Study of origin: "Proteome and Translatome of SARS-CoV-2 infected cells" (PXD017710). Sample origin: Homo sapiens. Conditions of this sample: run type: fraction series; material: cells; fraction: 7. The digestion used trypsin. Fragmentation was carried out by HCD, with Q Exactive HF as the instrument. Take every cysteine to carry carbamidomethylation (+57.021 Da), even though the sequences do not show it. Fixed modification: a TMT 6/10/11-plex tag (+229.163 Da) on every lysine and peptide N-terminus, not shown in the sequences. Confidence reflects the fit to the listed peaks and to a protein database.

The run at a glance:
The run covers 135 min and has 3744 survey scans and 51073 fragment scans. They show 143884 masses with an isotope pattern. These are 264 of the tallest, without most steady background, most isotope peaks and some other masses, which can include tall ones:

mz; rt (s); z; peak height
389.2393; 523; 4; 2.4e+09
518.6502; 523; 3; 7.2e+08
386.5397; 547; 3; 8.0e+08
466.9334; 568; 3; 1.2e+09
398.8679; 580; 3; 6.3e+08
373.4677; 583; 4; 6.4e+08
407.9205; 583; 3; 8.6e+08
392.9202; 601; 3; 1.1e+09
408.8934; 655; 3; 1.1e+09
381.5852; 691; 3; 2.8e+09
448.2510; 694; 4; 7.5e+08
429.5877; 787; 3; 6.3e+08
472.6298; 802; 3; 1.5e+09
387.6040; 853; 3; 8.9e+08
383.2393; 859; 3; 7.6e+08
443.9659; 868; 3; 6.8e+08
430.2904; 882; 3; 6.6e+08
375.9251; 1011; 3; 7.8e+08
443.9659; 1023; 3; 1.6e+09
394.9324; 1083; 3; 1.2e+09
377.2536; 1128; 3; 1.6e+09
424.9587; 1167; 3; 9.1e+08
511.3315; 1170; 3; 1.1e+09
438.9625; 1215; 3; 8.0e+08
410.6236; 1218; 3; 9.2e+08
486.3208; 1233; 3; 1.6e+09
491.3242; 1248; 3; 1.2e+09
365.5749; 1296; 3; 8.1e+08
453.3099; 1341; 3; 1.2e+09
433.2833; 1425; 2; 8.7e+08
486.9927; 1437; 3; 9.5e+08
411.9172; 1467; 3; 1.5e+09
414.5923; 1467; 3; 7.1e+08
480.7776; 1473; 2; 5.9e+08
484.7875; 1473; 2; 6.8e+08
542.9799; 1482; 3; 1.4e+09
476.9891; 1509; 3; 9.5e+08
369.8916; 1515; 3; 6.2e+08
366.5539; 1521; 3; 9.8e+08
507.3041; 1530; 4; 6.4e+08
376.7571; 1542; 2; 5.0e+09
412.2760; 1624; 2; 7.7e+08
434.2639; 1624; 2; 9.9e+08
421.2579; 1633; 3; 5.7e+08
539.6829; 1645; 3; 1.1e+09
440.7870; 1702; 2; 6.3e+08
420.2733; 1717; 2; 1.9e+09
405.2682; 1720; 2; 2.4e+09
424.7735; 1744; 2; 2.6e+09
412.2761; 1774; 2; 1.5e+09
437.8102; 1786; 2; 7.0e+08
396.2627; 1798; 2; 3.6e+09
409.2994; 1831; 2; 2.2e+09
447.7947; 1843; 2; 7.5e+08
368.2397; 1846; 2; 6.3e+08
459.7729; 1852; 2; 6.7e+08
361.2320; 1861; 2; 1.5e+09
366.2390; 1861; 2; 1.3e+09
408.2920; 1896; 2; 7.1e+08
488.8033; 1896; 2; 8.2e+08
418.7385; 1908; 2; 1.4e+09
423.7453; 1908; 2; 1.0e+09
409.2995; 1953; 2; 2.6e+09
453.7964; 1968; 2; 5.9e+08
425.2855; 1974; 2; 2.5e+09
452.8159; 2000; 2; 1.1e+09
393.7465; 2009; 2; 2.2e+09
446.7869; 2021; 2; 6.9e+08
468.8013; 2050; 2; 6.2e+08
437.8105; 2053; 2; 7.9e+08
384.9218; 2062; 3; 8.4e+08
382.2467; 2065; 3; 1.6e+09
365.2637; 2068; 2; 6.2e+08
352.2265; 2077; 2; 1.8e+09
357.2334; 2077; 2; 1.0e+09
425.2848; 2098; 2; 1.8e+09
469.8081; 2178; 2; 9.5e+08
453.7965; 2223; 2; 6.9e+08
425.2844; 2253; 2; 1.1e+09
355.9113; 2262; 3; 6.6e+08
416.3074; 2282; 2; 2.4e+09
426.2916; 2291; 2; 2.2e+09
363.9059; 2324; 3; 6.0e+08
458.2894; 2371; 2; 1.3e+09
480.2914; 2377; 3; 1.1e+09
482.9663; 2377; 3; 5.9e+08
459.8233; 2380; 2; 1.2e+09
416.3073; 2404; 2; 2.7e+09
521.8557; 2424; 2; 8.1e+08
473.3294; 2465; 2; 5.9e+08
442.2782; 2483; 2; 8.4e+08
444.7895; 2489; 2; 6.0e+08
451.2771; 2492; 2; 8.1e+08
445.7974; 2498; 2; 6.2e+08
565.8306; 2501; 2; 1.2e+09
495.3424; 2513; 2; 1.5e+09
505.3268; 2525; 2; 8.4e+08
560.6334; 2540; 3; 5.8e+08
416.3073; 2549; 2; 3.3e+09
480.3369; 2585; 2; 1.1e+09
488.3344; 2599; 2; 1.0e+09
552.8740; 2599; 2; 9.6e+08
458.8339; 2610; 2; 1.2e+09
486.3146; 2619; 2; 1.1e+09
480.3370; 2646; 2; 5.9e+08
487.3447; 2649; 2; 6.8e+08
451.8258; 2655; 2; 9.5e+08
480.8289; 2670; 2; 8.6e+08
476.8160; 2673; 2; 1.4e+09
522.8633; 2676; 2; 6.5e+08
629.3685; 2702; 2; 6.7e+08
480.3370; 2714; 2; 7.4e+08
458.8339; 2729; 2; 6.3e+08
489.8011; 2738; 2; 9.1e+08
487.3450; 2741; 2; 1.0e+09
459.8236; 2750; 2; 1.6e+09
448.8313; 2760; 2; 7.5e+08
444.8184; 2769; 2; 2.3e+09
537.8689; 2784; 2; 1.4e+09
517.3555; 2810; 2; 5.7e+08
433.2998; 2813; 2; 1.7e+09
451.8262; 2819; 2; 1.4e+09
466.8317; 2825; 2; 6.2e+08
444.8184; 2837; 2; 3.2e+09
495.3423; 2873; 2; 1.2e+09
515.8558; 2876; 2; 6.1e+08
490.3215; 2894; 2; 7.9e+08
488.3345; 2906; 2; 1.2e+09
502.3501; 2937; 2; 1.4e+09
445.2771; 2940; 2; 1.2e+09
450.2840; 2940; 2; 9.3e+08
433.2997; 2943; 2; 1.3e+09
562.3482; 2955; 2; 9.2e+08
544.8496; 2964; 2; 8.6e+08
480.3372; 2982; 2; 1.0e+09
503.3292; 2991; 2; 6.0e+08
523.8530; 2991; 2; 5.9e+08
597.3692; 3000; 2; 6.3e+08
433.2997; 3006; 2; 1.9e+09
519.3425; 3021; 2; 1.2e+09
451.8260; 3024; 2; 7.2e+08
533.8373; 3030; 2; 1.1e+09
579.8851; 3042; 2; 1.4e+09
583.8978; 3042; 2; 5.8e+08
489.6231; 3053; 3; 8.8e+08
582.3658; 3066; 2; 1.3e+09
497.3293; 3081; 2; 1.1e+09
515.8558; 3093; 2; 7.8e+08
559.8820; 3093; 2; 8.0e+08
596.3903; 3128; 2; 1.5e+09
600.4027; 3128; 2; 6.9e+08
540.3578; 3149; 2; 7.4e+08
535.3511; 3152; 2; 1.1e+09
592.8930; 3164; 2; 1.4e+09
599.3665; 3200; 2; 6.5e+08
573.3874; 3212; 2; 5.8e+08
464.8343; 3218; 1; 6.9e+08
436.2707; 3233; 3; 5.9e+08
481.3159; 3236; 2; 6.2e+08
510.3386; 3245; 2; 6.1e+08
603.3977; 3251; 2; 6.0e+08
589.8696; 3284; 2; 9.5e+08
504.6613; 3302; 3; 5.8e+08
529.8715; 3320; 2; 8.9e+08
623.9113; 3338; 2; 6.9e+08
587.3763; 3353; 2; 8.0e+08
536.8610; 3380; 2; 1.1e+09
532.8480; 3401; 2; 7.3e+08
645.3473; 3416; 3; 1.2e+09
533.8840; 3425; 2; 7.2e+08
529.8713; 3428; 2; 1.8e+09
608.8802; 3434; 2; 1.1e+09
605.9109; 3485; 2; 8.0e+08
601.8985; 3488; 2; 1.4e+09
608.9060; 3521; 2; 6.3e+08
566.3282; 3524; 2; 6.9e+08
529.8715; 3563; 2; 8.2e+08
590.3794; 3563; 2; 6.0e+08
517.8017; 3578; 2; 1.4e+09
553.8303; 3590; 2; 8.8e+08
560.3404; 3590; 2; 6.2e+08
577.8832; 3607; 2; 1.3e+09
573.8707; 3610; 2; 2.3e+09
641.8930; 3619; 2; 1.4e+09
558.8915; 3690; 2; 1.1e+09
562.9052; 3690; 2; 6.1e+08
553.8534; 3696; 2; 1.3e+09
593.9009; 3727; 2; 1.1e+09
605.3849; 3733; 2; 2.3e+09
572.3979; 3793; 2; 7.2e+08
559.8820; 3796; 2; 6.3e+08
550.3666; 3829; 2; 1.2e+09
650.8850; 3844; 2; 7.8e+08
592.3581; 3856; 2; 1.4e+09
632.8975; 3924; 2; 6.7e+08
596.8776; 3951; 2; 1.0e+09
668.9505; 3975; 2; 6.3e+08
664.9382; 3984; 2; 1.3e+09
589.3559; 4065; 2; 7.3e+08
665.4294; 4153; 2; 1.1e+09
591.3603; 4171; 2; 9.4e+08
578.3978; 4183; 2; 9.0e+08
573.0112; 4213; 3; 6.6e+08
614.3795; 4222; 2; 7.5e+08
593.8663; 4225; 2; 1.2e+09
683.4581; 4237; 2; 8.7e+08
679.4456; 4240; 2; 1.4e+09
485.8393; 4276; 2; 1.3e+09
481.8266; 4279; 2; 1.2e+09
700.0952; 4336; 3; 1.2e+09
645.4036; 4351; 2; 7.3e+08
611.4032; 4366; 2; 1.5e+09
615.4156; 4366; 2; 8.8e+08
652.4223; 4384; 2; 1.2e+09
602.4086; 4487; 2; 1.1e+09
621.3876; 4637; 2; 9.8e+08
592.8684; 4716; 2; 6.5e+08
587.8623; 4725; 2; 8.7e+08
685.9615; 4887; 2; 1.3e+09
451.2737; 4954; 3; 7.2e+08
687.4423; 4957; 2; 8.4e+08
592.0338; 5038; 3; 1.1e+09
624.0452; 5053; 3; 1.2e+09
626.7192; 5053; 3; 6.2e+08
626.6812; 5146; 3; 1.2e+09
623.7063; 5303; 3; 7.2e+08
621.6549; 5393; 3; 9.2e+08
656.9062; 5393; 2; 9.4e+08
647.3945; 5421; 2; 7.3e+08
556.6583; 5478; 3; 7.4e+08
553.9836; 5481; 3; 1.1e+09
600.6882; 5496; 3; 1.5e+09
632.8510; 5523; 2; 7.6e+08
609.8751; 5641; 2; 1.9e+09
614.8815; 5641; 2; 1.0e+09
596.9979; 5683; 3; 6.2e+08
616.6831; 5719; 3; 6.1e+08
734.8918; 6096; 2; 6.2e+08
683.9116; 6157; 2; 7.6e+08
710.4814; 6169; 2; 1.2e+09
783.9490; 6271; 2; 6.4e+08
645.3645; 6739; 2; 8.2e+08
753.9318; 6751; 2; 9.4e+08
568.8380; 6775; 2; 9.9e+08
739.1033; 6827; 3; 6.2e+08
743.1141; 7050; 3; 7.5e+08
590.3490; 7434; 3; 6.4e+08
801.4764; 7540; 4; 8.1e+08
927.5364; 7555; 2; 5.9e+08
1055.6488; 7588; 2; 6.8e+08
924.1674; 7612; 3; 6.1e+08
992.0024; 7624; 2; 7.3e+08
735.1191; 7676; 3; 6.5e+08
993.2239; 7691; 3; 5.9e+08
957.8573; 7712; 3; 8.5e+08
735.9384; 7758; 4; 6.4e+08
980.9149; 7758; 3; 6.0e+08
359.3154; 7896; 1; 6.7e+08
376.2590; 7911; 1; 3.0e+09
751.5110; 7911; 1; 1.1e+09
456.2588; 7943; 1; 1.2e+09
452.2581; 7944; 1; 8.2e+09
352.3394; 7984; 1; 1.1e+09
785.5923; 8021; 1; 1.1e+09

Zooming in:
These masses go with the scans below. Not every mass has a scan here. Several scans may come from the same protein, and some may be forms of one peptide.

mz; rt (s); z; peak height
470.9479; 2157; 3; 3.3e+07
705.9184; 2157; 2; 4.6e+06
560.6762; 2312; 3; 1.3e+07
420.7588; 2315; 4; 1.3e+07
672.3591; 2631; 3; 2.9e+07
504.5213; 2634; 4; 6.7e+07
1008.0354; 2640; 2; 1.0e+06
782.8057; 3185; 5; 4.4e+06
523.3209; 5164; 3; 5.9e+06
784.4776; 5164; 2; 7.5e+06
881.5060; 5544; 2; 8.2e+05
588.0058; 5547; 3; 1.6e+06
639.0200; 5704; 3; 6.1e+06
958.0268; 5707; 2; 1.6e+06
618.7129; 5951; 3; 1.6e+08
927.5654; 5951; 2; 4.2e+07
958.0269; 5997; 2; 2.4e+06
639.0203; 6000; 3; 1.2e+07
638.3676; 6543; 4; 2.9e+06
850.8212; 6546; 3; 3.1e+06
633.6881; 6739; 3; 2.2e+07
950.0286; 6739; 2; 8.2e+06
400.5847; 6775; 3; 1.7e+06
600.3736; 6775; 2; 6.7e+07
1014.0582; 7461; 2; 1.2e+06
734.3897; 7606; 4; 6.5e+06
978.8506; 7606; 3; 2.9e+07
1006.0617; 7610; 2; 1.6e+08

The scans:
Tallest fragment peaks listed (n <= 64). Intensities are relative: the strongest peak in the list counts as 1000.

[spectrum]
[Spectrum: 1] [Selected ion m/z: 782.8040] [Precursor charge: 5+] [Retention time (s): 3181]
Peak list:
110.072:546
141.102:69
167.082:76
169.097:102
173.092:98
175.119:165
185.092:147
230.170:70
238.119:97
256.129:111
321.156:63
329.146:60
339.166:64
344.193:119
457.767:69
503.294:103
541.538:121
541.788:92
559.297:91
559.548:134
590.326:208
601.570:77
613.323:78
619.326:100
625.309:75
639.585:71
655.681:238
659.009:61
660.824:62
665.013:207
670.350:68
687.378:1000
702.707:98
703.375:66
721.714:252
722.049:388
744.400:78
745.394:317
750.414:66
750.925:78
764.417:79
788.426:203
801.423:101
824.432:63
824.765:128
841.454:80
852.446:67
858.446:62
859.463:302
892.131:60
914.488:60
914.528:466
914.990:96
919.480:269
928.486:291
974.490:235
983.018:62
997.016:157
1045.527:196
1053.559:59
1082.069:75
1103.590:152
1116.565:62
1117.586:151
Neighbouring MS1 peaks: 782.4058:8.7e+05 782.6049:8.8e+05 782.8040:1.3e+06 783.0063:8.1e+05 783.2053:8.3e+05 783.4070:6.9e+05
Peak identities:
110.072  Imm-H
141.102  int PA-28
167.082  int PS-18
169.097  int PA
173.092  int TA
175.119  y1
185.092  int PS
230.170  intact tag
238.119  int PAS-18
256.129  int PAS
329.146  int PGSS
344.193  y7^2
457.767  b6^2
503.294  y5
590.326  y6
619.326  b16^3
665.013  b17^3
670.350  y7-17
687.378  y7
702.707  b18^3
721.714  b19^3
722.049  b19^3 iso1
745.394  b20^3
764.417  b12^2
788.426  y8
801.423  b22^3
841.454  b14^2
859.463  y9
914.528  b6
919.480  b16-18^2
928.486  b16^2
974.490  y10
997.016  b17^2
1045.527  y11
1053.559  b18^2
1082.069  b19^2
1116.565  y12
1117.586  b20^2
First choice: RNVLSDSRPAMAPGSSHLGAPASTTTAADATPSGSLAR via the M+2 peak - very likely

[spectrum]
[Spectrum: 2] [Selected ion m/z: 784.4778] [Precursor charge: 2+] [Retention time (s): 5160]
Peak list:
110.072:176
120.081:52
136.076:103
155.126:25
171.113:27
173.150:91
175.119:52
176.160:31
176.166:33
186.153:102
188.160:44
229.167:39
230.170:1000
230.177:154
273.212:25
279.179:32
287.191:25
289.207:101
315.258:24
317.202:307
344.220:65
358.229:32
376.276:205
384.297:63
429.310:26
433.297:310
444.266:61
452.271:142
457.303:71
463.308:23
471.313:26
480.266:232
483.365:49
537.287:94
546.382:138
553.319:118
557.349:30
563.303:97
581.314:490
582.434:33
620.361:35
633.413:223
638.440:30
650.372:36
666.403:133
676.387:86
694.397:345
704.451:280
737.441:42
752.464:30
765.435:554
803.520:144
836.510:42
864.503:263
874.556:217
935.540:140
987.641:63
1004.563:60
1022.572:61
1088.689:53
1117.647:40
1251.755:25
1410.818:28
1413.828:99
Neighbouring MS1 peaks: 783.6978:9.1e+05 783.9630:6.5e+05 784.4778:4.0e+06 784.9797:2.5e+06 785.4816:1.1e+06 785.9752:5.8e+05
Peak identities:
136.076  Imm-Y
171.113  int AV
230.170  intact tag
289.207  a1
317.202  b1
376.276  y1
433.297  y2
452.271  a2
480.266  b2
546.382  y3
553.319  a3
563.303  b3-18
581.314  b3
633.413  y4
666.403  a4
676.387  b4-18
694.397  b4
704.451  y5
737.441  a5
765.435  b5
803.520  y6
836.510  a6
864.503  b6
874.556  y7
935.540  b7
987.641  y8
1004.563  b8-18
1022.572  b8
1088.689  y9
1117.647  b9-18
1251.755  y10
First choice: SYTIAVASLGK - near certain

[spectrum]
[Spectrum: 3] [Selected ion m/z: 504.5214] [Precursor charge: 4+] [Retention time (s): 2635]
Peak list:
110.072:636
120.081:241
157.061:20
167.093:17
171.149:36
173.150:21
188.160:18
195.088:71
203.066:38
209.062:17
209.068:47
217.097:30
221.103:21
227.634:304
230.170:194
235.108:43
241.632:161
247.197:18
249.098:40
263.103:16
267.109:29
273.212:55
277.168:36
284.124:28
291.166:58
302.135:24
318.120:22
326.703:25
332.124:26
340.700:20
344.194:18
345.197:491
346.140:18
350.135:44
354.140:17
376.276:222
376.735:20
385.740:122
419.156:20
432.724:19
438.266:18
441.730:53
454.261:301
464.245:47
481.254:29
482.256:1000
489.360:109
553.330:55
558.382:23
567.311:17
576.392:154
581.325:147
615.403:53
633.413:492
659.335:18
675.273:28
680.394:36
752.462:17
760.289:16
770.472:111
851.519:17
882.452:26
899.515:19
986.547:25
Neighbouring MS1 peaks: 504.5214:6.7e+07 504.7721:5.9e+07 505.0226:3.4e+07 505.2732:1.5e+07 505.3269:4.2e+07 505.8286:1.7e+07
Peak identities:
110.072  Imm-H
120.081  Imm-F
167.093  int HG-28
195.088  int HG
203.066  int SD
217.097  int FS-18
230.170  intact tag
235.108  int FS
241.632  b2^2
249.098  int EH-18
263.103  int DF
267.109  int EH
284.124  int VSD-18
291.166  b3^2
302.135  int VSD
332.124  int SDF-18
340.700  b4^2
345.197  b1
350.135  int SDF
354.140  int SEH
376.276  y1
376.735  y5-18^2
385.740  y5^2
432.724  b6-18^2
441.730  b6^2
454.261  a2
464.245  b2-18
482.256  b2
489.360  y2
553.330  a3
558.382  y3-18
567.311  y8^2
576.392  y3
581.325  b3
615.403  y4-18
633.413  y4
659.335  y10-18^2
680.394  b4
752.462  y5-18
770.472  y5
882.452  b6
899.515  y6
986.547  y7
First choice: DHVVSDFSEHGSLK - near certain

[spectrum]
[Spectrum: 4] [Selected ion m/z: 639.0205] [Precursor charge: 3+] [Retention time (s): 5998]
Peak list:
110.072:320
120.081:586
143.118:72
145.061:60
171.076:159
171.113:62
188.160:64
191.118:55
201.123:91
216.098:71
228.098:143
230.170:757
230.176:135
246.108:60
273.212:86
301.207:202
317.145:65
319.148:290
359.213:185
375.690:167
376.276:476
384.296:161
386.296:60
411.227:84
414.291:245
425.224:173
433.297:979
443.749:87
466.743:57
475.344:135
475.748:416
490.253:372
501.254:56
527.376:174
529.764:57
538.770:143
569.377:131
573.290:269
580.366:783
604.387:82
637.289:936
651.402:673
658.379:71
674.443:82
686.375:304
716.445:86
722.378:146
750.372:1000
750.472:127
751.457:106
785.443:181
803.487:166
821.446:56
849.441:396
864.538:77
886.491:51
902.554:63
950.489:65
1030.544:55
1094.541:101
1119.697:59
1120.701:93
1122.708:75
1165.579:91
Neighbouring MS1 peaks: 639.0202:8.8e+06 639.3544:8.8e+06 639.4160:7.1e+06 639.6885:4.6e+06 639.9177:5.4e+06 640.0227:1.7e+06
Peak identities:
120.081  Imm-F
143.118  int AV-28
145.061  int SG
171.113  int AV
201.123  int VT
216.098  int SGA
228.098  int TSG-18
230.170  intact tag
246.108  int TSG
317.145  int TSGA
359.213  b1
376.276  y1
433.297  y2
490.253  b2
573.290  b3-64
580.366  y3
637.289  b3
651.402  y4
686.375  b4-64
722.378  a4
750.372  b4
750.472  y5
785.443  b5-64
821.446  a5
849.441  b5
886.491  b6-64
950.489  b6
1030.544  b8-64
1094.541  b8
1165.579  b9
First choice: EMM(+15.99)LVTSGAVAFGK - near certain
Another precursor seems to contribute: ALLFEVK, 2+, precursor 639.42. Ions: b2 414.291, y2 475.344, b3 527.376, y3 604.387, b4 674.443, y4 751.457, b5 803.487, y5 864.538, b6 902.554

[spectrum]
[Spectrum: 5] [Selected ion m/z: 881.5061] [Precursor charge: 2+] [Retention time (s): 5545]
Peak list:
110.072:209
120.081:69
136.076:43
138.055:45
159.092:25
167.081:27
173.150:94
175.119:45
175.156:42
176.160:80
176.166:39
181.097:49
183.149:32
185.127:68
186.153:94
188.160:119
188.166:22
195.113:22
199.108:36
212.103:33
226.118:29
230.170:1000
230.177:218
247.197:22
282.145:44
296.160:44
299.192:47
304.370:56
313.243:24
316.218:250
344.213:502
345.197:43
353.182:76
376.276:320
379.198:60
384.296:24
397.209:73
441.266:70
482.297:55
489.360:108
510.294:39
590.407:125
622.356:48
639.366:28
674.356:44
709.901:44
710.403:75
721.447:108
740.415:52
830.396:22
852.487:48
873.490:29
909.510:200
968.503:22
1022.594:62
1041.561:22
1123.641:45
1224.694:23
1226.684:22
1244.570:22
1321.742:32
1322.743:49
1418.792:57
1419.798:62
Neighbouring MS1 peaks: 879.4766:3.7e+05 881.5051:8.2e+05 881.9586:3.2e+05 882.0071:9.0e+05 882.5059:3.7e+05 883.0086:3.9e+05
Peak identities:
230.170  intact tag
296.160  int PPT
316.218  a1
344.213  b1
376.276  y1
397.209  int PPTT
441.266  b2
489.360  y2
510.294  int PPTTI
590.407  y3
639.366  b4
709.901  y11^2
710.403  y11^2 iso1
721.447  y4
740.415  b5
852.487  y5
909.510  y6
1022.594  y7
1041.561  b8
1123.641  y8
1224.694  y9
1321.742  y10
1322.743  y10 iso1
1418.792  y11
1419.798  y11 iso1
First choice: NPPTTIGMMTLK - near certain

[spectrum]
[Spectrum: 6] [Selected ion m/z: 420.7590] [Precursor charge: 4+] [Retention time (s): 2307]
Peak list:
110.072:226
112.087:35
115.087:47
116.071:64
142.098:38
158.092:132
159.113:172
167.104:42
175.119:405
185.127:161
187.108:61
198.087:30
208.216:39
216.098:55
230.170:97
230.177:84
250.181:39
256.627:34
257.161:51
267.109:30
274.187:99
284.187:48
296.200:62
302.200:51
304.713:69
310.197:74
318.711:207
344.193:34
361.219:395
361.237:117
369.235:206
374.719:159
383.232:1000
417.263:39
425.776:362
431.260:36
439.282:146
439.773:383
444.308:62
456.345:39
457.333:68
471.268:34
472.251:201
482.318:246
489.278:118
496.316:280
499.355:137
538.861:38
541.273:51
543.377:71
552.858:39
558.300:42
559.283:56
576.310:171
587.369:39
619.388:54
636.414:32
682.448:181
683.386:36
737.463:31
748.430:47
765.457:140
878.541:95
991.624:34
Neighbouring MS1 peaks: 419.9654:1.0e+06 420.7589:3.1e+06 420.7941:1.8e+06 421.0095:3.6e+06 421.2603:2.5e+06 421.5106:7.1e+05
Peak identities:
110.072  Imm-H
112.087  Imm-R-17
158.092  y1-17
159.113  int SV-28
175.119  y1
187.108  int SV
198.087  int SQ-18
216.098  int SQ
230.170  intact tag
250.181  b2^2
257.161  y2-17
267.109  int HE
274.187  y2
310.197  b3-17^2
318.711  b3^2
344.193  y3-17
361.219  y3
374.719  b4-17^2
383.232  b4^2
431.260  b5-17^2
439.773  b5^2
471.268  y4-18
472.251  y4-17
489.278  y4
496.316  b6^2
499.355  b2
552.858  b7^2
558.300  y5-18
559.283  y5-17
576.310  y5
587.369  b8-18^2
619.388  b3-17
636.414  b3
737.463  a4
748.430  b4-17
765.457  b4
878.541  b5
991.624  b6
First choice: LRHEILLSQSVR - near certain

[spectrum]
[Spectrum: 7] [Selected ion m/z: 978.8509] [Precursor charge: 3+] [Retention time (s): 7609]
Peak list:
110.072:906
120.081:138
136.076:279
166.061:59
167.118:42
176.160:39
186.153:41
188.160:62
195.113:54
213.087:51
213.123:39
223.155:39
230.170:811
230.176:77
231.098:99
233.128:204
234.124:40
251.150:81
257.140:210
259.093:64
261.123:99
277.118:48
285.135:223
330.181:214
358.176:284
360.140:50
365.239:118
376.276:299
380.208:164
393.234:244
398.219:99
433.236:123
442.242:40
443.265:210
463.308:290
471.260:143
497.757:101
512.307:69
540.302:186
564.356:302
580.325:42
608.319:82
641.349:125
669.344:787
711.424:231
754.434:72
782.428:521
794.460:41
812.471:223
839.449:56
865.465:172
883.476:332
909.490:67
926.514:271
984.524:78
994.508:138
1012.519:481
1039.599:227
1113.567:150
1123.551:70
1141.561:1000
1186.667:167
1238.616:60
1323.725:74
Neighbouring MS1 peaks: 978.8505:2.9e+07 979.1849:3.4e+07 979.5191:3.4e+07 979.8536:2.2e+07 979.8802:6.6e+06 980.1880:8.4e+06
Peak identities:
110.072  Imm-H
120.081  Imm-F
136.076  Imm-Y
167.118  int PP-28
195.113  int PP
213.087  int TE-18
223.155  y2-18^2
230.170  intact tag
231.098  int TE
233.128  int PY-28
251.150  int IH
257.140  int HF-28
259.093  int EE
261.123  int PY
277.118  int FE
285.135  int HF
358.176  int PPY
360.140  int TEE
365.239  a1
376.276  y1
393.234  b1
398.219  int IHF
463.308  y2
471.260  int PPYI
512.307  a2
540.302  b2
564.356  y3
608.319  int PPYIH
641.349  a3
669.344  b3
711.424  y4
754.434  a4
782.428  b4
794.460  y5-18
812.471  y5
865.465  b5-18
883.476  b5
909.490  y6-17
926.514  y6
984.524  a6
994.508  b6-18
1012.519  b6
1039.599  y7
1113.567  a7
1123.551  b7-18
1141.561  b7
1186.667  y8
1238.616  b8
1323.725  y9
First choice: YFEITEEPPYIHFLNTFTSK - near certain

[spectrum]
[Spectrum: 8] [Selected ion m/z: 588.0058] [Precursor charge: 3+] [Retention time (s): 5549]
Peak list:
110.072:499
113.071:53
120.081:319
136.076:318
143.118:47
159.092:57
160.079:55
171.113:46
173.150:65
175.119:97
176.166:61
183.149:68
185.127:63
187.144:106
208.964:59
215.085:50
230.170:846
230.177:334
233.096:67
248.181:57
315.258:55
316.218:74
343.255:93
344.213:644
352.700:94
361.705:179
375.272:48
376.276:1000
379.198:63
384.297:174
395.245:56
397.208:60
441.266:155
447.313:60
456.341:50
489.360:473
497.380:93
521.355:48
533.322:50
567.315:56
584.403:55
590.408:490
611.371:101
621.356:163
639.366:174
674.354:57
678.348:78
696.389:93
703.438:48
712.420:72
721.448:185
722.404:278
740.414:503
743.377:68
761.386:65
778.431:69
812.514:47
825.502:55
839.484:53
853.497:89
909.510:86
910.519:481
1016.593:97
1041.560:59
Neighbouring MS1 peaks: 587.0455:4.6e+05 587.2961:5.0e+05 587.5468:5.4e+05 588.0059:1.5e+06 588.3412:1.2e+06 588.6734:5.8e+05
The same neutral mass as scan 5, at another charge and at about the same time. Shared peaks include that scan's b4, b5, b8, y1, y2, y3, y4 and y6.
Peak identities:
143.118  int IG-28
171.113  int IG
215.085  int MT-18
230.170  intact tag
233.096  int MT
316.218  a1
344.213  b1
376.276  y1
397.208  int PPTT
441.266  b2
489.360  y2
567.315  int PPTTIG
590.408  y3
611.371  a4
621.356  b4-18
639.366  b4
703.438  y4-18
712.420  a5
721.448  y4
722.404  b5-18
740.414  b5
825.502  a6
853.497  b6
909.510  y6
910.519  b7
1041.560  b8
First choice: NPPTTIGMMTLK - near certain

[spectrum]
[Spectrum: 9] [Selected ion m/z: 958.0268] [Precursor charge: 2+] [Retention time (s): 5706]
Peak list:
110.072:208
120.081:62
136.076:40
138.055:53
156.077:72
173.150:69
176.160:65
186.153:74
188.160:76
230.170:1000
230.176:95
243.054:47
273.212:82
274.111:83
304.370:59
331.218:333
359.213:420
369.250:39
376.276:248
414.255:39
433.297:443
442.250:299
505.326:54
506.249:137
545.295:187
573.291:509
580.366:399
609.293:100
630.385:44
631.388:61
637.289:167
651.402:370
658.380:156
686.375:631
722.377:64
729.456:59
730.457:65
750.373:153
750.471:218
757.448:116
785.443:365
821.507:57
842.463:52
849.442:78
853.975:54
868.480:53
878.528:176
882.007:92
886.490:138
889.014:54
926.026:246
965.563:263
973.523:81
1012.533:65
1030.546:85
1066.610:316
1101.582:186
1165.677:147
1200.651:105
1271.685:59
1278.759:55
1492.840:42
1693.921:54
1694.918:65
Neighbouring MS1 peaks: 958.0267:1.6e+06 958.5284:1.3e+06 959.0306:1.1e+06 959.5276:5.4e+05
Same neutral mass as scan 4, in a different charge state, but 5 min earlier. A modification may sit on another residue here, which would move the fragments between the two sites. Recurring here: that scan's b3, b4, b5, y1, y2, y3, y4 and y5.
Peak identities:
120.081  Imm-F
230.170  intact tag
331.218  a1
359.213  b1
376.276  y1
433.297  y2
442.250  b2-64
506.249  b2
573.291  b3-64
580.366  y3
609.293  a3
637.289  b3
651.402  y4
686.375  b4-64
722.377  a4
750.373  b4
750.471  y5
785.443  b5-64
821.507  y6
849.442  b5
878.528  y7
886.490  b6-64
926.026  precursor-64^2
965.563  y8
973.523  b7-64
1030.546  b8-64
1066.610  y9
1101.582  b9-64
1165.677  y10
1200.651  b10-64
1271.685  b11-64
1278.759  y11
1492.840  y13-64
First choice: EM(+15.99)MLVTSGAVAFGK - near certain

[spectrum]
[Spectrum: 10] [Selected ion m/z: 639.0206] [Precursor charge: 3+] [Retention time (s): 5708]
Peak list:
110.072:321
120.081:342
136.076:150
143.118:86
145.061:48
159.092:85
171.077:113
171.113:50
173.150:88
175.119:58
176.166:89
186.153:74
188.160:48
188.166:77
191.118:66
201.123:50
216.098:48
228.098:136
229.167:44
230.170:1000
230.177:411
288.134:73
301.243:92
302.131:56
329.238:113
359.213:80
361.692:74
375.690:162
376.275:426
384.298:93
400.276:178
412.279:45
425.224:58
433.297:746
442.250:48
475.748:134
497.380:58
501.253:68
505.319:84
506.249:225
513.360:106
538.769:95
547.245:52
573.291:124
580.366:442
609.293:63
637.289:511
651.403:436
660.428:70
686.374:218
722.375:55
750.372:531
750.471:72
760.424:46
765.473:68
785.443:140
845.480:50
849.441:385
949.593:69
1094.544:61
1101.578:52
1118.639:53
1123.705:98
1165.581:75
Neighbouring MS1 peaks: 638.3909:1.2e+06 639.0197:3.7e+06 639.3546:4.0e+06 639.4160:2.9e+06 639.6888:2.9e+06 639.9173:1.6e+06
The same precursor as scan 4, but 5 min earlier. A modification may sit on another residue here, which would move the fragments between the two sites. The peaks in common include that scan's b5, b8, b9, y1, y2, y3, y4 and y5.
Peak identities:
120.081  Imm-F
143.118  int AV-28
145.061  int SG
171.113  int AV
201.123  int VT
216.098  int SGA
230.170  intact tag
359.213  b1
376.275  y1
433.297  y2
442.250  b2-64
506.249  b2
573.291  b3-64
580.366  y3
609.293  a3
637.289  b3
651.403  y4
686.374  b4-64
722.375  a4
750.372  b4
750.471  y5
785.443  b5-64
849.441  b5
1094.544  b8
1101.578  b9-64
1165.581  b9
First choice: EM(+15.99)MLVTSGAVAFGK - near certain
Another precursor seems to contribute: VAIFIEK, 2+, precursor 639.42. Ions: b2 400.276, y2 505.319, b3 513.360, b4 660.428, y4 765.473, y6 949.593

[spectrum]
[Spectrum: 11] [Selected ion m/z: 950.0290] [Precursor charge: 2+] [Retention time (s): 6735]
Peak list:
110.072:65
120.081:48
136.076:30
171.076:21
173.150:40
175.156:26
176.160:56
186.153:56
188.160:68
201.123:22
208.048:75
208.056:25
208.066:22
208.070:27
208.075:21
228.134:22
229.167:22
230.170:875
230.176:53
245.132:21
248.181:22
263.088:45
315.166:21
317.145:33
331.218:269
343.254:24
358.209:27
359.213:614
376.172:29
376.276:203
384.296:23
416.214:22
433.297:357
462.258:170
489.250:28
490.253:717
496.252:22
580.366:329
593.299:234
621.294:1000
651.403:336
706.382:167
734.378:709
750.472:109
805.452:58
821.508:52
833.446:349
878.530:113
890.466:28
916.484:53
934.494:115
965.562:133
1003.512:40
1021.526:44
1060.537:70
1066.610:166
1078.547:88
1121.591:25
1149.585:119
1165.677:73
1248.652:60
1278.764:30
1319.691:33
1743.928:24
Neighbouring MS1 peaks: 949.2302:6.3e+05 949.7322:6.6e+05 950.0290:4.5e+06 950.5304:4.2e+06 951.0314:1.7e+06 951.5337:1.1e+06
Compared with scan 9, the neutral mass is about 16.00 Da lighter. Recurring here: scan 9's y4, y5, y6, y7, y8, y9, y10 and y11. Shifted by that mass: scan 9's b2 to 490.253, b3 to 621.294, b4 to 734.378, b5 to 833.446.
Peak identities:
120.081  Imm-F
201.123  int VT
228.134  int GAV
230.170  intact tag
245.132  int ML
263.088  int MM
315.166  int SGAV
317.145  int TSGA
331.218  a1
359.213  b1
376.172  int MML
376.276  y1
433.297  y2
462.258  a2
490.253  b2
580.366  y3
593.299  a3
621.294  b3
651.403  y4
706.382  a4
734.378  b4
750.472  y5
805.452  a5
821.508  y6
833.446  b5
878.530  y7
916.484  b6-18
934.494  b6
965.562  y8
1003.512  b7-18
1021.526  b7
1060.537  b8-18
1066.610  y9
1078.547  b8
1121.591  a9
1149.585  b9
1165.677  y10
1248.652  b10
1278.764  y11
1319.691  b11
First choice: EMMLVTSGAVAFGK - near certain

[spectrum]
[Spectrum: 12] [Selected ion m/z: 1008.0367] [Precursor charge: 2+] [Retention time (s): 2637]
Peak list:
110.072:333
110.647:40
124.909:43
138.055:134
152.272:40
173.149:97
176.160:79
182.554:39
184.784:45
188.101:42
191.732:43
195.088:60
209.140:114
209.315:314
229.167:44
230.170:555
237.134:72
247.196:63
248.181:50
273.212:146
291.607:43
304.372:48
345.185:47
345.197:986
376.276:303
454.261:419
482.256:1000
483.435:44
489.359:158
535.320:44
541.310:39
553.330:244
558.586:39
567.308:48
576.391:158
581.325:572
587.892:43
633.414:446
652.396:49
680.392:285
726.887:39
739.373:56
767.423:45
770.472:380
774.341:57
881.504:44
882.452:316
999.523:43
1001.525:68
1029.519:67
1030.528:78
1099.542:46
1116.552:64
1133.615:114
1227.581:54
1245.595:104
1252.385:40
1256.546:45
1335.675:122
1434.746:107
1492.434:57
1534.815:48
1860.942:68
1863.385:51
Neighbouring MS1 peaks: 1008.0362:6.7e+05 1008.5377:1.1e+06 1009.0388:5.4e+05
The same neutral mass as scan 3, in a different charge state and at about the same time. The peaks in common include that scan's b4, b6, y1, y2, y3, y4, y5 and y8^2.
Peak identities:
110.072  Imm-H
195.088  int HG
209.140  int HV-28
230.170  intact tag
237.134  int HV
345.197  b1
376.276  y1
454.261  a2
482.256  b2
489.359  y2
553.330  a3
567.308  y8^2
576.391  y3
581.325  b3
633.414  y4
652.396  a4
680.392  b4
767.423  b5
770.472  y5
881.504  y6-18
882.452  b6
999.523  precursor-17^2
1001.525  a7
1029.519  b7
1030.528  b7 iso1
1116.552  b8
1133.615  y8
1227.581  b9-18
1245.595  b9
1335.675  y10
1434.746  y11
First choice: DHVVSDFSEHGSLK - near certain

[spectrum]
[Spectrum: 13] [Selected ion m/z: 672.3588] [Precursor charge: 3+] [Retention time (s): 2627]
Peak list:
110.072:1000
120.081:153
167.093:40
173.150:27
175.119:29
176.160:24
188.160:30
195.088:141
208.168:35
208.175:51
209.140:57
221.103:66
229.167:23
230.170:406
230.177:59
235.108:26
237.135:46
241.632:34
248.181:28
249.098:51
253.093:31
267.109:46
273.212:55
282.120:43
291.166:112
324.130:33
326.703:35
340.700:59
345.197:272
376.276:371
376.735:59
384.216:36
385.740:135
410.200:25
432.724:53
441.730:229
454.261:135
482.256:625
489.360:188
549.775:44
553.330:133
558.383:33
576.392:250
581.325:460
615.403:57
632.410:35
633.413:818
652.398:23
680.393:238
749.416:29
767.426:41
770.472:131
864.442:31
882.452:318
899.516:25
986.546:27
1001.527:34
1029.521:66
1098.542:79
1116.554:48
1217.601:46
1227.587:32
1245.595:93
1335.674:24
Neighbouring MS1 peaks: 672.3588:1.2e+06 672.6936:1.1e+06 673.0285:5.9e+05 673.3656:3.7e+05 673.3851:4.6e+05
The same neutral mass as scan 3, at another charge and at about the same time. The peaks in common include scan 3's y1, y2, y3, y4, y5, y5^2, y6 and y7.
Peak identities:
110.072  Imm-H
120.081  Imm-F
167.093  int HG-28
195.088  int HG
209.140  int HV-28
230.170  intact tag
235.108  int FS
237.135  int HV
241.632  b2^2
249.098  int EH-18
267.109  int EH
282.120  int HGS
291.166  b3^2
324.130  int EHG
340.700  b4^2
345.197  b1
376.276  y1
376.735  y5-18^2
384.216  b5^2
385.740  y5^2
432.724  b6-18^2
441.730  b6^2
454.261  a2
482.256  b2
489.360  y2
549.775  b8-18^2
553.330  a3
558.383  y3-18
576.392  y3
581.325  b3
615.403  y4-18
633.413  y4
652.398  a4
680.393  b4
749.416  b5-18
767.426  b5
770.472  y5
864.442  b6-18
882.452  b6
899.516  y6
986.546  y7
1001.527  a7
1029.521  b7
1098.542  b8-18
1116.554  b8
1217.601  a9
1227.587  b9-18
1245.595  b9
1335.674  y10
First choice: DHVVSDFSEHGSLK - near certain

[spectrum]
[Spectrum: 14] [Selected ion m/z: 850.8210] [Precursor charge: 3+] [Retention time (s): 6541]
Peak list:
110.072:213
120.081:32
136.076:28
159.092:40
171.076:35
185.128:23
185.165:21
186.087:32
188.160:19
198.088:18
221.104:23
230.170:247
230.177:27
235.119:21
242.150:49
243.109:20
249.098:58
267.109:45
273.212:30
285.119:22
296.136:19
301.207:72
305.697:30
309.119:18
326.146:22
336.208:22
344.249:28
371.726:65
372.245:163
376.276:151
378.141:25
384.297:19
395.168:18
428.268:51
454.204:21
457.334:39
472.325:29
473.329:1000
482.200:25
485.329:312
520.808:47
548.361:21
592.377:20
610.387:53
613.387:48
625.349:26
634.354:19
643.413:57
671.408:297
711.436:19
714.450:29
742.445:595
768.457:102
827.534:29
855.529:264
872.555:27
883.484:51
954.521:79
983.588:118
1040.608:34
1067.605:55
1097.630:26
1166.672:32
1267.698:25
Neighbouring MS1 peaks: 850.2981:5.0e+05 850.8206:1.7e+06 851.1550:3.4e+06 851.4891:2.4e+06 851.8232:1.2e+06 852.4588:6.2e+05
Peak identities:
110.072  Imm-H
159.092  Imm-W
185.128  int AL
186.087  int QG
230.170  intact tag
235.119  int HP
242.150  int LQ
243.109  int QGG
273.212  a1
296.136  int GTH
301.207  b1
305.697  y3^2
344.249  a2
372.245  b2
376.276  y1
457.334  a3
473.329  y2
485.329  b3
592.377  y3-18
610.387  y3
643.413  a4
671.408  b4
711.436  y4
714.450  a5
742.445  b5
768.457  y5
827.534  a6
855.529  b6
883.484  y6
954.521  y7
983.588  b7
1040.608  b8
1067.605  y8
1097.630  b9
1166.672  y9
1267.698  b11-18
First choice: AALWALQGGTSVVIAN(+0.98)GTHPK - near certain

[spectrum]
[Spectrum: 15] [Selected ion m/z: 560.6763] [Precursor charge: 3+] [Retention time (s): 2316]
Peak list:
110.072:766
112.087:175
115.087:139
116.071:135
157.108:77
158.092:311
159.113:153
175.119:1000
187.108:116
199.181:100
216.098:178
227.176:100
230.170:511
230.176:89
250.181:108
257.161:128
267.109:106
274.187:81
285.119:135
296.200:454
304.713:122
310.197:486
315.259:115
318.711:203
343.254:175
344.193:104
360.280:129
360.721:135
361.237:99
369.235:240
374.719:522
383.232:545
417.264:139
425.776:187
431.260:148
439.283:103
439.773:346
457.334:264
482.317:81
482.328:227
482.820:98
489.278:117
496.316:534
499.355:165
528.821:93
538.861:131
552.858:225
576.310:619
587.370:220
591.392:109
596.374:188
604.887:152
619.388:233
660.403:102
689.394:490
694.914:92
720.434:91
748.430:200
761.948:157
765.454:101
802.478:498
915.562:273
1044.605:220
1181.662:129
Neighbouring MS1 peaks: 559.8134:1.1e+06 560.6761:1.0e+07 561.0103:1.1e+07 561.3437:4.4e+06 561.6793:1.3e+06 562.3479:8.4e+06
Same neutral mass as scan 6, in a different charge state and at about the same time. Shared peaks include that scan's b4^2, b5^2, b6^2, b7^2, y1, y2, y4 and y5.
Peak identities:
110.072  Imm-H
112.087  Imm-R-17
157.108  y1-18
158.092  y1-17
159.113  int SV-28
175.119  y1
187.108  int SV
199.181  int IL-28
216.098  int SQ
227.176  int IL
230.170  intact tag
250.181  b2^2
257.161  y2-17
267.109  int HE
274.187  y2
310.197  b3-17^2
315.259  a1
318.711  b3^2
343.254  b1
344.193  y3-17
374.719  b4-17^2
383.232  b4^2
431.260  b5-17^2
439.773  b5^2
482.328  b2-17
489.278  y4
496.316  b6^2
499.355  b2
552.858  b7^2
576.310  y5
587.370  b8-18^2
596.374  b8^2
619.388  b3-17
660.403  b9^2
689.394  y6
694.914  b10-18^2
748.430  b4-17
765.454  b4
802.478  y7
915.562  y8
1044.605  y9
1181.662  y10
First choice: LRHEILLSQSVR - near certain

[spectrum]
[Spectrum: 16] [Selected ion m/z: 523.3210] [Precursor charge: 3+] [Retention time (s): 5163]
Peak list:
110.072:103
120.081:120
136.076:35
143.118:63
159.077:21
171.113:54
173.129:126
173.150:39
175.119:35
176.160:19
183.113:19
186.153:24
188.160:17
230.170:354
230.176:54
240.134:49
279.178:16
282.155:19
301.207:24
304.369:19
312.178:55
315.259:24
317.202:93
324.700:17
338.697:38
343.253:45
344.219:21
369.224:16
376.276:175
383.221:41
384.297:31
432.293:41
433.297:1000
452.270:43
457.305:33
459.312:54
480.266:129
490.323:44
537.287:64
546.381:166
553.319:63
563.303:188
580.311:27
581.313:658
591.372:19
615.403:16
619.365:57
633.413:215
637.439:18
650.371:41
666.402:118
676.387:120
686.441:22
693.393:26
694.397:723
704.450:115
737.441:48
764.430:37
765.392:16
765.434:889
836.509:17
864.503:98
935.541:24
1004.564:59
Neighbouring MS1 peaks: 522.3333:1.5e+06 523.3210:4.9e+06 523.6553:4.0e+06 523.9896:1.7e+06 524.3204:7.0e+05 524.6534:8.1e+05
The same neutral mass as scan 2, at another charge and at about the same time. Recurring here: scan 2's b5, b6, b7, y1, y2, y3, y4 and y5.
Peak identities:
136.076  Imm-Y
143.118  int AV-28
159.077  int AS
171.113  int AV
230.170  intact tag
317.202  b1
344.219  y5-17^2
376.276  y1
433.297  y2
452.270  a2
480.266  b2
546.381  y3
553.319  a3
563.303  b3-18
581.313  b3
615.403  y4-18
633.413  y4
666.402  a4
676.387  b4-18
686.441  y5-18
694.397  b4
704.450  y5
737.441  a5
765.434  b5
836.509  a6
864.503  b6
935.541  b7
1004.564  b8-18
First choice: SYTIAVASLGK - near certain

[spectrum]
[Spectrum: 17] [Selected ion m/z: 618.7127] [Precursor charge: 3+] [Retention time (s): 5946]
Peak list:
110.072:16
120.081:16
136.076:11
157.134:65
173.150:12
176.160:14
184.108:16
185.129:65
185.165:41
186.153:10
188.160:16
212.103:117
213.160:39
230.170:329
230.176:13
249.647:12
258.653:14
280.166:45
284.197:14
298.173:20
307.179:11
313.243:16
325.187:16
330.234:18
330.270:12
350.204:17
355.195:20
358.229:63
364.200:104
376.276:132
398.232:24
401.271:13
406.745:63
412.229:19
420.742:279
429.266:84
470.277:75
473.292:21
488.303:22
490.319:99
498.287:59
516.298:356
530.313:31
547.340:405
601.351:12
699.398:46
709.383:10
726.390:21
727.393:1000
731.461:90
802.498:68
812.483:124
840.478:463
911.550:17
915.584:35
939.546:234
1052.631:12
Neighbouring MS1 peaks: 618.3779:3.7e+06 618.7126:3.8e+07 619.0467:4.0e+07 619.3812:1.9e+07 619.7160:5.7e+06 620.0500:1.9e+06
Peak identities:
157.134  int IA-28
184.108  int PN-28
185.129  int IA
185.165  int IV-28
212.103  int PN
213.160  int IV
230.170  intact tag
284.197  int VIA
325.187  int PNI
330.234  a1
358.229  b1
376.276  y1
401.271  a2
429.266  b2
473.292  y2-17
488.303  a3
490.319  y2
498.287  b3-18
516.298  b3
530.313  y3-17
547.340  y3
601.351  y4-17
699.398  a5
709.383  b5-18
727.393  b5
731.461  y5
802.498  y6
812.483  a6
840.478  b6
911.550  a7
915.584  y7
939.546  b7
1052.631  b8
First choice: QASPNIVIALAGNK - near certain

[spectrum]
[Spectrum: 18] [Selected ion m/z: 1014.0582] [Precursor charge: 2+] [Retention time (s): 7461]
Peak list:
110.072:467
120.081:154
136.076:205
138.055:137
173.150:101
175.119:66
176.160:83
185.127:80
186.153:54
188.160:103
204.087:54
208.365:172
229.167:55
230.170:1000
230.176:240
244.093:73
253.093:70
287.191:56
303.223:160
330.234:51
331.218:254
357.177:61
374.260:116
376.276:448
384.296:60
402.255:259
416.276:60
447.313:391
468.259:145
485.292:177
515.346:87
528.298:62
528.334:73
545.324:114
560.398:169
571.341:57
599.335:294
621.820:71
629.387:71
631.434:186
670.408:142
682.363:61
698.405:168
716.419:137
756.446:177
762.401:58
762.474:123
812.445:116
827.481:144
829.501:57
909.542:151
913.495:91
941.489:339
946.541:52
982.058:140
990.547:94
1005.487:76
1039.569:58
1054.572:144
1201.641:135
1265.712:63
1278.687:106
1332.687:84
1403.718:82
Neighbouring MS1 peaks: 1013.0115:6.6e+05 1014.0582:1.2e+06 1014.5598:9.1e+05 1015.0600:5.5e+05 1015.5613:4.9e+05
Peak identities:
120.081  Imm-F
230.170  intact tag
303.223  a1
331.218  b1
357.177  int NEI
374.260  a2
376.276  y1
402.255  b2
447.313  y2
485.292  b3-64
560.398  y3
599.335  b4-64
631.434  y4
698.405  b5-64
762.401  b5
762.474  y5
812.445  b6-64
909.542  y6
941.489  b7-64
982.058  precursor-64^2
1005.487  b7
1054.572  b8-64
1201.641  b9-64
1265.712  y9
1332.687  b10-64
1403.718  b11-64
First choice: TAM(+15.99)NVNEIFMAIAK - very likely

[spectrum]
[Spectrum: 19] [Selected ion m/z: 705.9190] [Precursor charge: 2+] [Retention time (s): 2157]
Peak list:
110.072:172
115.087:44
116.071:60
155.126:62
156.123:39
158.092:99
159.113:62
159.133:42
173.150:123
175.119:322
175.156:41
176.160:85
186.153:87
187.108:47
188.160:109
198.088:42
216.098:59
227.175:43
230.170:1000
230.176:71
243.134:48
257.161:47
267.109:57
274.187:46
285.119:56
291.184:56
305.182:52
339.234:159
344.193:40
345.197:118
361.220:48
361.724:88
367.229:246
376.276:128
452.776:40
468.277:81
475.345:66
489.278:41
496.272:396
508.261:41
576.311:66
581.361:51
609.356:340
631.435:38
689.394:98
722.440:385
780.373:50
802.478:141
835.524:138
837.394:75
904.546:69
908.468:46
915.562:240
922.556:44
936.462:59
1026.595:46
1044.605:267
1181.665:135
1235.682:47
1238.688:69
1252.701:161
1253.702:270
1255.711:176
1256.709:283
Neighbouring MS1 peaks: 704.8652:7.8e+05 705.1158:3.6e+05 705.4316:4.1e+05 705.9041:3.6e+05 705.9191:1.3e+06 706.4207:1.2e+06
Compared with scan 6, this peptide measures about 269.18 Da lighter. The peaks in common include scan 6's y1, y2, y3, y4 and y5. Shifted by that mass: that scan's b3 to 367.229 (b1 here), b4 to 496.272 (b2 here), b5 to 609.356 (b3 here), b6 to 722.440 (b4 here).
Peak identities:
110.072  Imm-H
158.092  y1-17
159.113  int SV-28
175.119  y1
187.108  int SV
198.088  int SQ-18
216.098  int SQ
227.175  int IL
230.170  intact tag
243.134  int EI
257.161  y2-17
274.187  y2
339.234  a1
344.193  y3-17
345.197  y6^2
361.220  y3
367.229  b1
452.776  b6-18^2
468.277  a2
489.278  y4
496.272  b2
576.311  y5
581.361  a3
609.356  b3
689.394  y6
722.440  b4
802.478  y7
835.524  b5
904.546  b6-18
915.562  y8
922.556  b6
1026.595  y9-18
1044.605  y9
First choice: HEILLSQSVR - near certain

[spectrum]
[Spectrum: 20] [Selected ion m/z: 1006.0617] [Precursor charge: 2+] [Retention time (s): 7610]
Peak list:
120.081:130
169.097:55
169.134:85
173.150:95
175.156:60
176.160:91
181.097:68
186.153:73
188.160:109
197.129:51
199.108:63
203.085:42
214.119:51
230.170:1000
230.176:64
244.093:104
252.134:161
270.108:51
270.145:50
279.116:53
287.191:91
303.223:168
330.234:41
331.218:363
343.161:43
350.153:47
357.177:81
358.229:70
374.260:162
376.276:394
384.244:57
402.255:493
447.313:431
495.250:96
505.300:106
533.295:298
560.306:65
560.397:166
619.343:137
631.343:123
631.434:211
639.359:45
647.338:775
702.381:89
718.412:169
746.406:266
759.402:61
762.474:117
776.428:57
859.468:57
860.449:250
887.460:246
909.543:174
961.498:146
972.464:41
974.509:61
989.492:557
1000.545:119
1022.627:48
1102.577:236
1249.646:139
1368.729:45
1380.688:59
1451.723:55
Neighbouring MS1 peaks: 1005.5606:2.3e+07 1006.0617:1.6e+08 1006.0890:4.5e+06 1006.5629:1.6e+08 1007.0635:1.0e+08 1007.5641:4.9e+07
Relative to scan 18, the neutral mass is about 15.99 Da lighter. The peaks in common include scan 18's b1, b2, y1, y2, y3, y4, y5 and y6. Shifted by that mass: that scan's b5 to 746.406, b7 to 989.492.
Peak identities:
120.081  Imm-F
203.085  int AM
214.119  int NV
230.170  intact tag
244.093  int NE
279.116  int FM
303.223  a1
331.218  b1
343.161  int VNE
350.153  int FMA
357.177  int NEI
374.260  a2
376.276  y1
384.244  b2-18
402.255  b2
447.313  y2
505.300  a3
533.295  b3
560.397  y3
619.343  a4
631.434  y4
647.338  b4
718.412  a5
746.406  b5
762.474  y5
860.449  b6
909.543  y6
961.498  a7
972.464  b7-17
989.492  b7
1022.627  y7
1102.577  b8
1249.646  b9
1380.688  b10
1451.723  b11
First choice: TAMNVNEIFMAIAK - near certain

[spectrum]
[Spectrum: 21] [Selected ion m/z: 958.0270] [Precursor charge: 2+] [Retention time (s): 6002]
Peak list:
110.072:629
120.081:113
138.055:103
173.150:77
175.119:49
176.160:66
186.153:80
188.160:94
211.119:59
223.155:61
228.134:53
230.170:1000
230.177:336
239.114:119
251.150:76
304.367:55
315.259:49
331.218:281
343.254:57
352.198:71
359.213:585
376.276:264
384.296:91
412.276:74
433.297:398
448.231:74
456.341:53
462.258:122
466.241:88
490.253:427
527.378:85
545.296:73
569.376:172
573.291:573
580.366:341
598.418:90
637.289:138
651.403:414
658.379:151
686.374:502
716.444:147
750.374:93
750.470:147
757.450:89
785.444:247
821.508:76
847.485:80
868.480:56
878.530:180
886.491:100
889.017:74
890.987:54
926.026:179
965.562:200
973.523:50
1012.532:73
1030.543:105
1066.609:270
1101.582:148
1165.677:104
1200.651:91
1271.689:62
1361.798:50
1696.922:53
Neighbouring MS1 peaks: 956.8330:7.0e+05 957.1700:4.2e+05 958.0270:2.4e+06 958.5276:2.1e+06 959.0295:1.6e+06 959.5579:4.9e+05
The same neutral mass as scan 4, in a different charge state and at about the same time. The peaks in common include scan 4's b2, b3, b4, y1, y2, y3, y4 and y5.
Peak identities:
120.081  Imm-F
228.134  int GAV
230.170  intact tag
331.218  a1
359.213  b1
376.276  y1
433.297  y2
462.258  a2
490.253  b2
573.291  b3-64
580.366  y3
637.289  b3
651.403  y4
686.374  b4-64
750.374  b4
750.470  y5
785.444  b5-64
821.508  y6
878.530  y7
886.491  b6-64
926.026  precursor-64^2
965.562  y8
973.523  b7-64
1030.543  b8-64
1066.609  y9
1101.582  b9-64
1165.677  y10
1200.651  b10-64
1271.689  b11-64
1361.798  y12-64
First choice: EMM(+15.99)LVTSGAVAFGK - near certain

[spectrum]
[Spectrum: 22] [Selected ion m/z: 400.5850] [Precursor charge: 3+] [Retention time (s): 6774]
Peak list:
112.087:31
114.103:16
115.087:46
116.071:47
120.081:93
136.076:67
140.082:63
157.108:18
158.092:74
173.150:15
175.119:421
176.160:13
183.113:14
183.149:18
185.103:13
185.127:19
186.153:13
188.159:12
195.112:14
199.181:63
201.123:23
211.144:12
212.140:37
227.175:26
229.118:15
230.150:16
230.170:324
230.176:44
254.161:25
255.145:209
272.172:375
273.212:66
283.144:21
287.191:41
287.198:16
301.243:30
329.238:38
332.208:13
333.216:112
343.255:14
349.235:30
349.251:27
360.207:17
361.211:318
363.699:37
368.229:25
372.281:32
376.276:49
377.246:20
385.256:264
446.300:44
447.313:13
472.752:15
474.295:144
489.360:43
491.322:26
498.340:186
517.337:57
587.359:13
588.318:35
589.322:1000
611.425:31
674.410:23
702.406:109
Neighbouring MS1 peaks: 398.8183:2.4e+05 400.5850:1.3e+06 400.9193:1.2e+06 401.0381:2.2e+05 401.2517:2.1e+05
Peak identities:
112.087  Imm-R-17
157.108  y1-18
158.092  y1-17
175.119  y1
183.149  int IP-28
199.181  int LI-28
201.123  int ID-28
211.144  int IP
227.175  int LI
229.118  int ID
230.170  intact tag
254.161  y2-18
255.145  y2-17
272.172  y2
333.216  a1
361.211  b1
368.229  y3-17
385.256  y3
446.300  a2
474.295  b2
498.340  y4
589.322  b3
611.425  y5
674.410  a4
702.406  b4
First choice: MIDLIIPR - near certain

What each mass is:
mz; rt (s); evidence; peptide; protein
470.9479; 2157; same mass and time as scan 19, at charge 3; HEILLSQSVR; ALDH18A1
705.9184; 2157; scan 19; HEILLSQSVR; ALDH18A1
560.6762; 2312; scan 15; LRHEILLSQSVR; ALDH18A1
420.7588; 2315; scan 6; LRHEILLSQSVR; ALDH18A1
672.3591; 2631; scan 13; DHVVSDFSEHGSLK; ALDH18A1
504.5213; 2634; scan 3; DHVVSDFSEHGSLK; ALDH18A1
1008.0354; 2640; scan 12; DHVVSDFSEHGSLK; ALDH18A1
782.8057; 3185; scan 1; RNVLSDSRPAMAPGSSHLGAPASTTTAADATPSGSLAR via the M+2 peak; CORO1B
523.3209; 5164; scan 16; SYTIAVASLGK; GLA
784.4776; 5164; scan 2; SYTIAVASLGK; GLA
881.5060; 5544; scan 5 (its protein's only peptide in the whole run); NPPTTIGMMTLK; TERF2 (rests on one peptide)
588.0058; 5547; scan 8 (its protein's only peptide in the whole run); NPPTTIGMMTLK; TERF2 (rests on one peptide)
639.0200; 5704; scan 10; EM(+15.99)MLVTSGAVAFGK; ALDH18A1
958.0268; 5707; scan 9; EM(+15.99)MLVTSGAVAFGK; ALDH18A1
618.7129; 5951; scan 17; QASPNIVIALAGNK; RAB5C
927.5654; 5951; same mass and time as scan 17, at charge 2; QASPNIVIALAGNK; RAB5C
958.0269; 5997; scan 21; EMM(+15.99)LVTSGAVAFGK; ALDH18A1
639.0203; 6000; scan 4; EMM(+15.99)LVTSGAVAFGK; ALDH18A1
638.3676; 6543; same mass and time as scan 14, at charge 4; AALWALQGGTSVVIAN(+0.98)GTHPK; ALDH18A1
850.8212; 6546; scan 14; AALWALQGGTSVVIAN(+0.98)GTHPK; ALDH18A1
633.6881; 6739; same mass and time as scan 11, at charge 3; EMMLVTSGAVAFGK; ALDH18A1
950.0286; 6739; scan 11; EMMLVTSGAVAFGK; ALDH18A1
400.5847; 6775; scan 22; MIDLIIPR; ALDH18A1
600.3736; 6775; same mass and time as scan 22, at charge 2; MIDLIIPR; ALDH18A1
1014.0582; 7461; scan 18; TAM(+15.99)NVNEIFMAIAK; RAB5C
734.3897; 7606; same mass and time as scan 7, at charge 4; YFEITEEPPYIHFLNTFTSK; CORO1B
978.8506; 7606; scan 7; YFEITEEPPYIHFLNTFTSK; CORO1B
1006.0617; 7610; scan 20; TAMNVNEIFMAIAK; RAB5C

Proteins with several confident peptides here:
- Scans 1 and 7: 2 peptides of Coronin-1B (CORO1B, Q9BR76). These scans cover residues 294-313 and 409-446 of its 489 residues.
- Scans 3, 4, 6, 9, 10, 11, 12, 13, 14, 15, 19, 21 and 22: 6 peptides of Delta-1-pyrroline-5-carboxylate synthase (ALDH18A1, P54886). These scans cover residues 111-124, 127-138, 314-334, 551-558 and 768-781 of its 795 residues.
- Scans 17, 18 and 20: 2 peptides of Ras-related protein Rab-5C (RAB5C, P51148). These scans cover residues 122-135 and 167-180 of its 216 residues.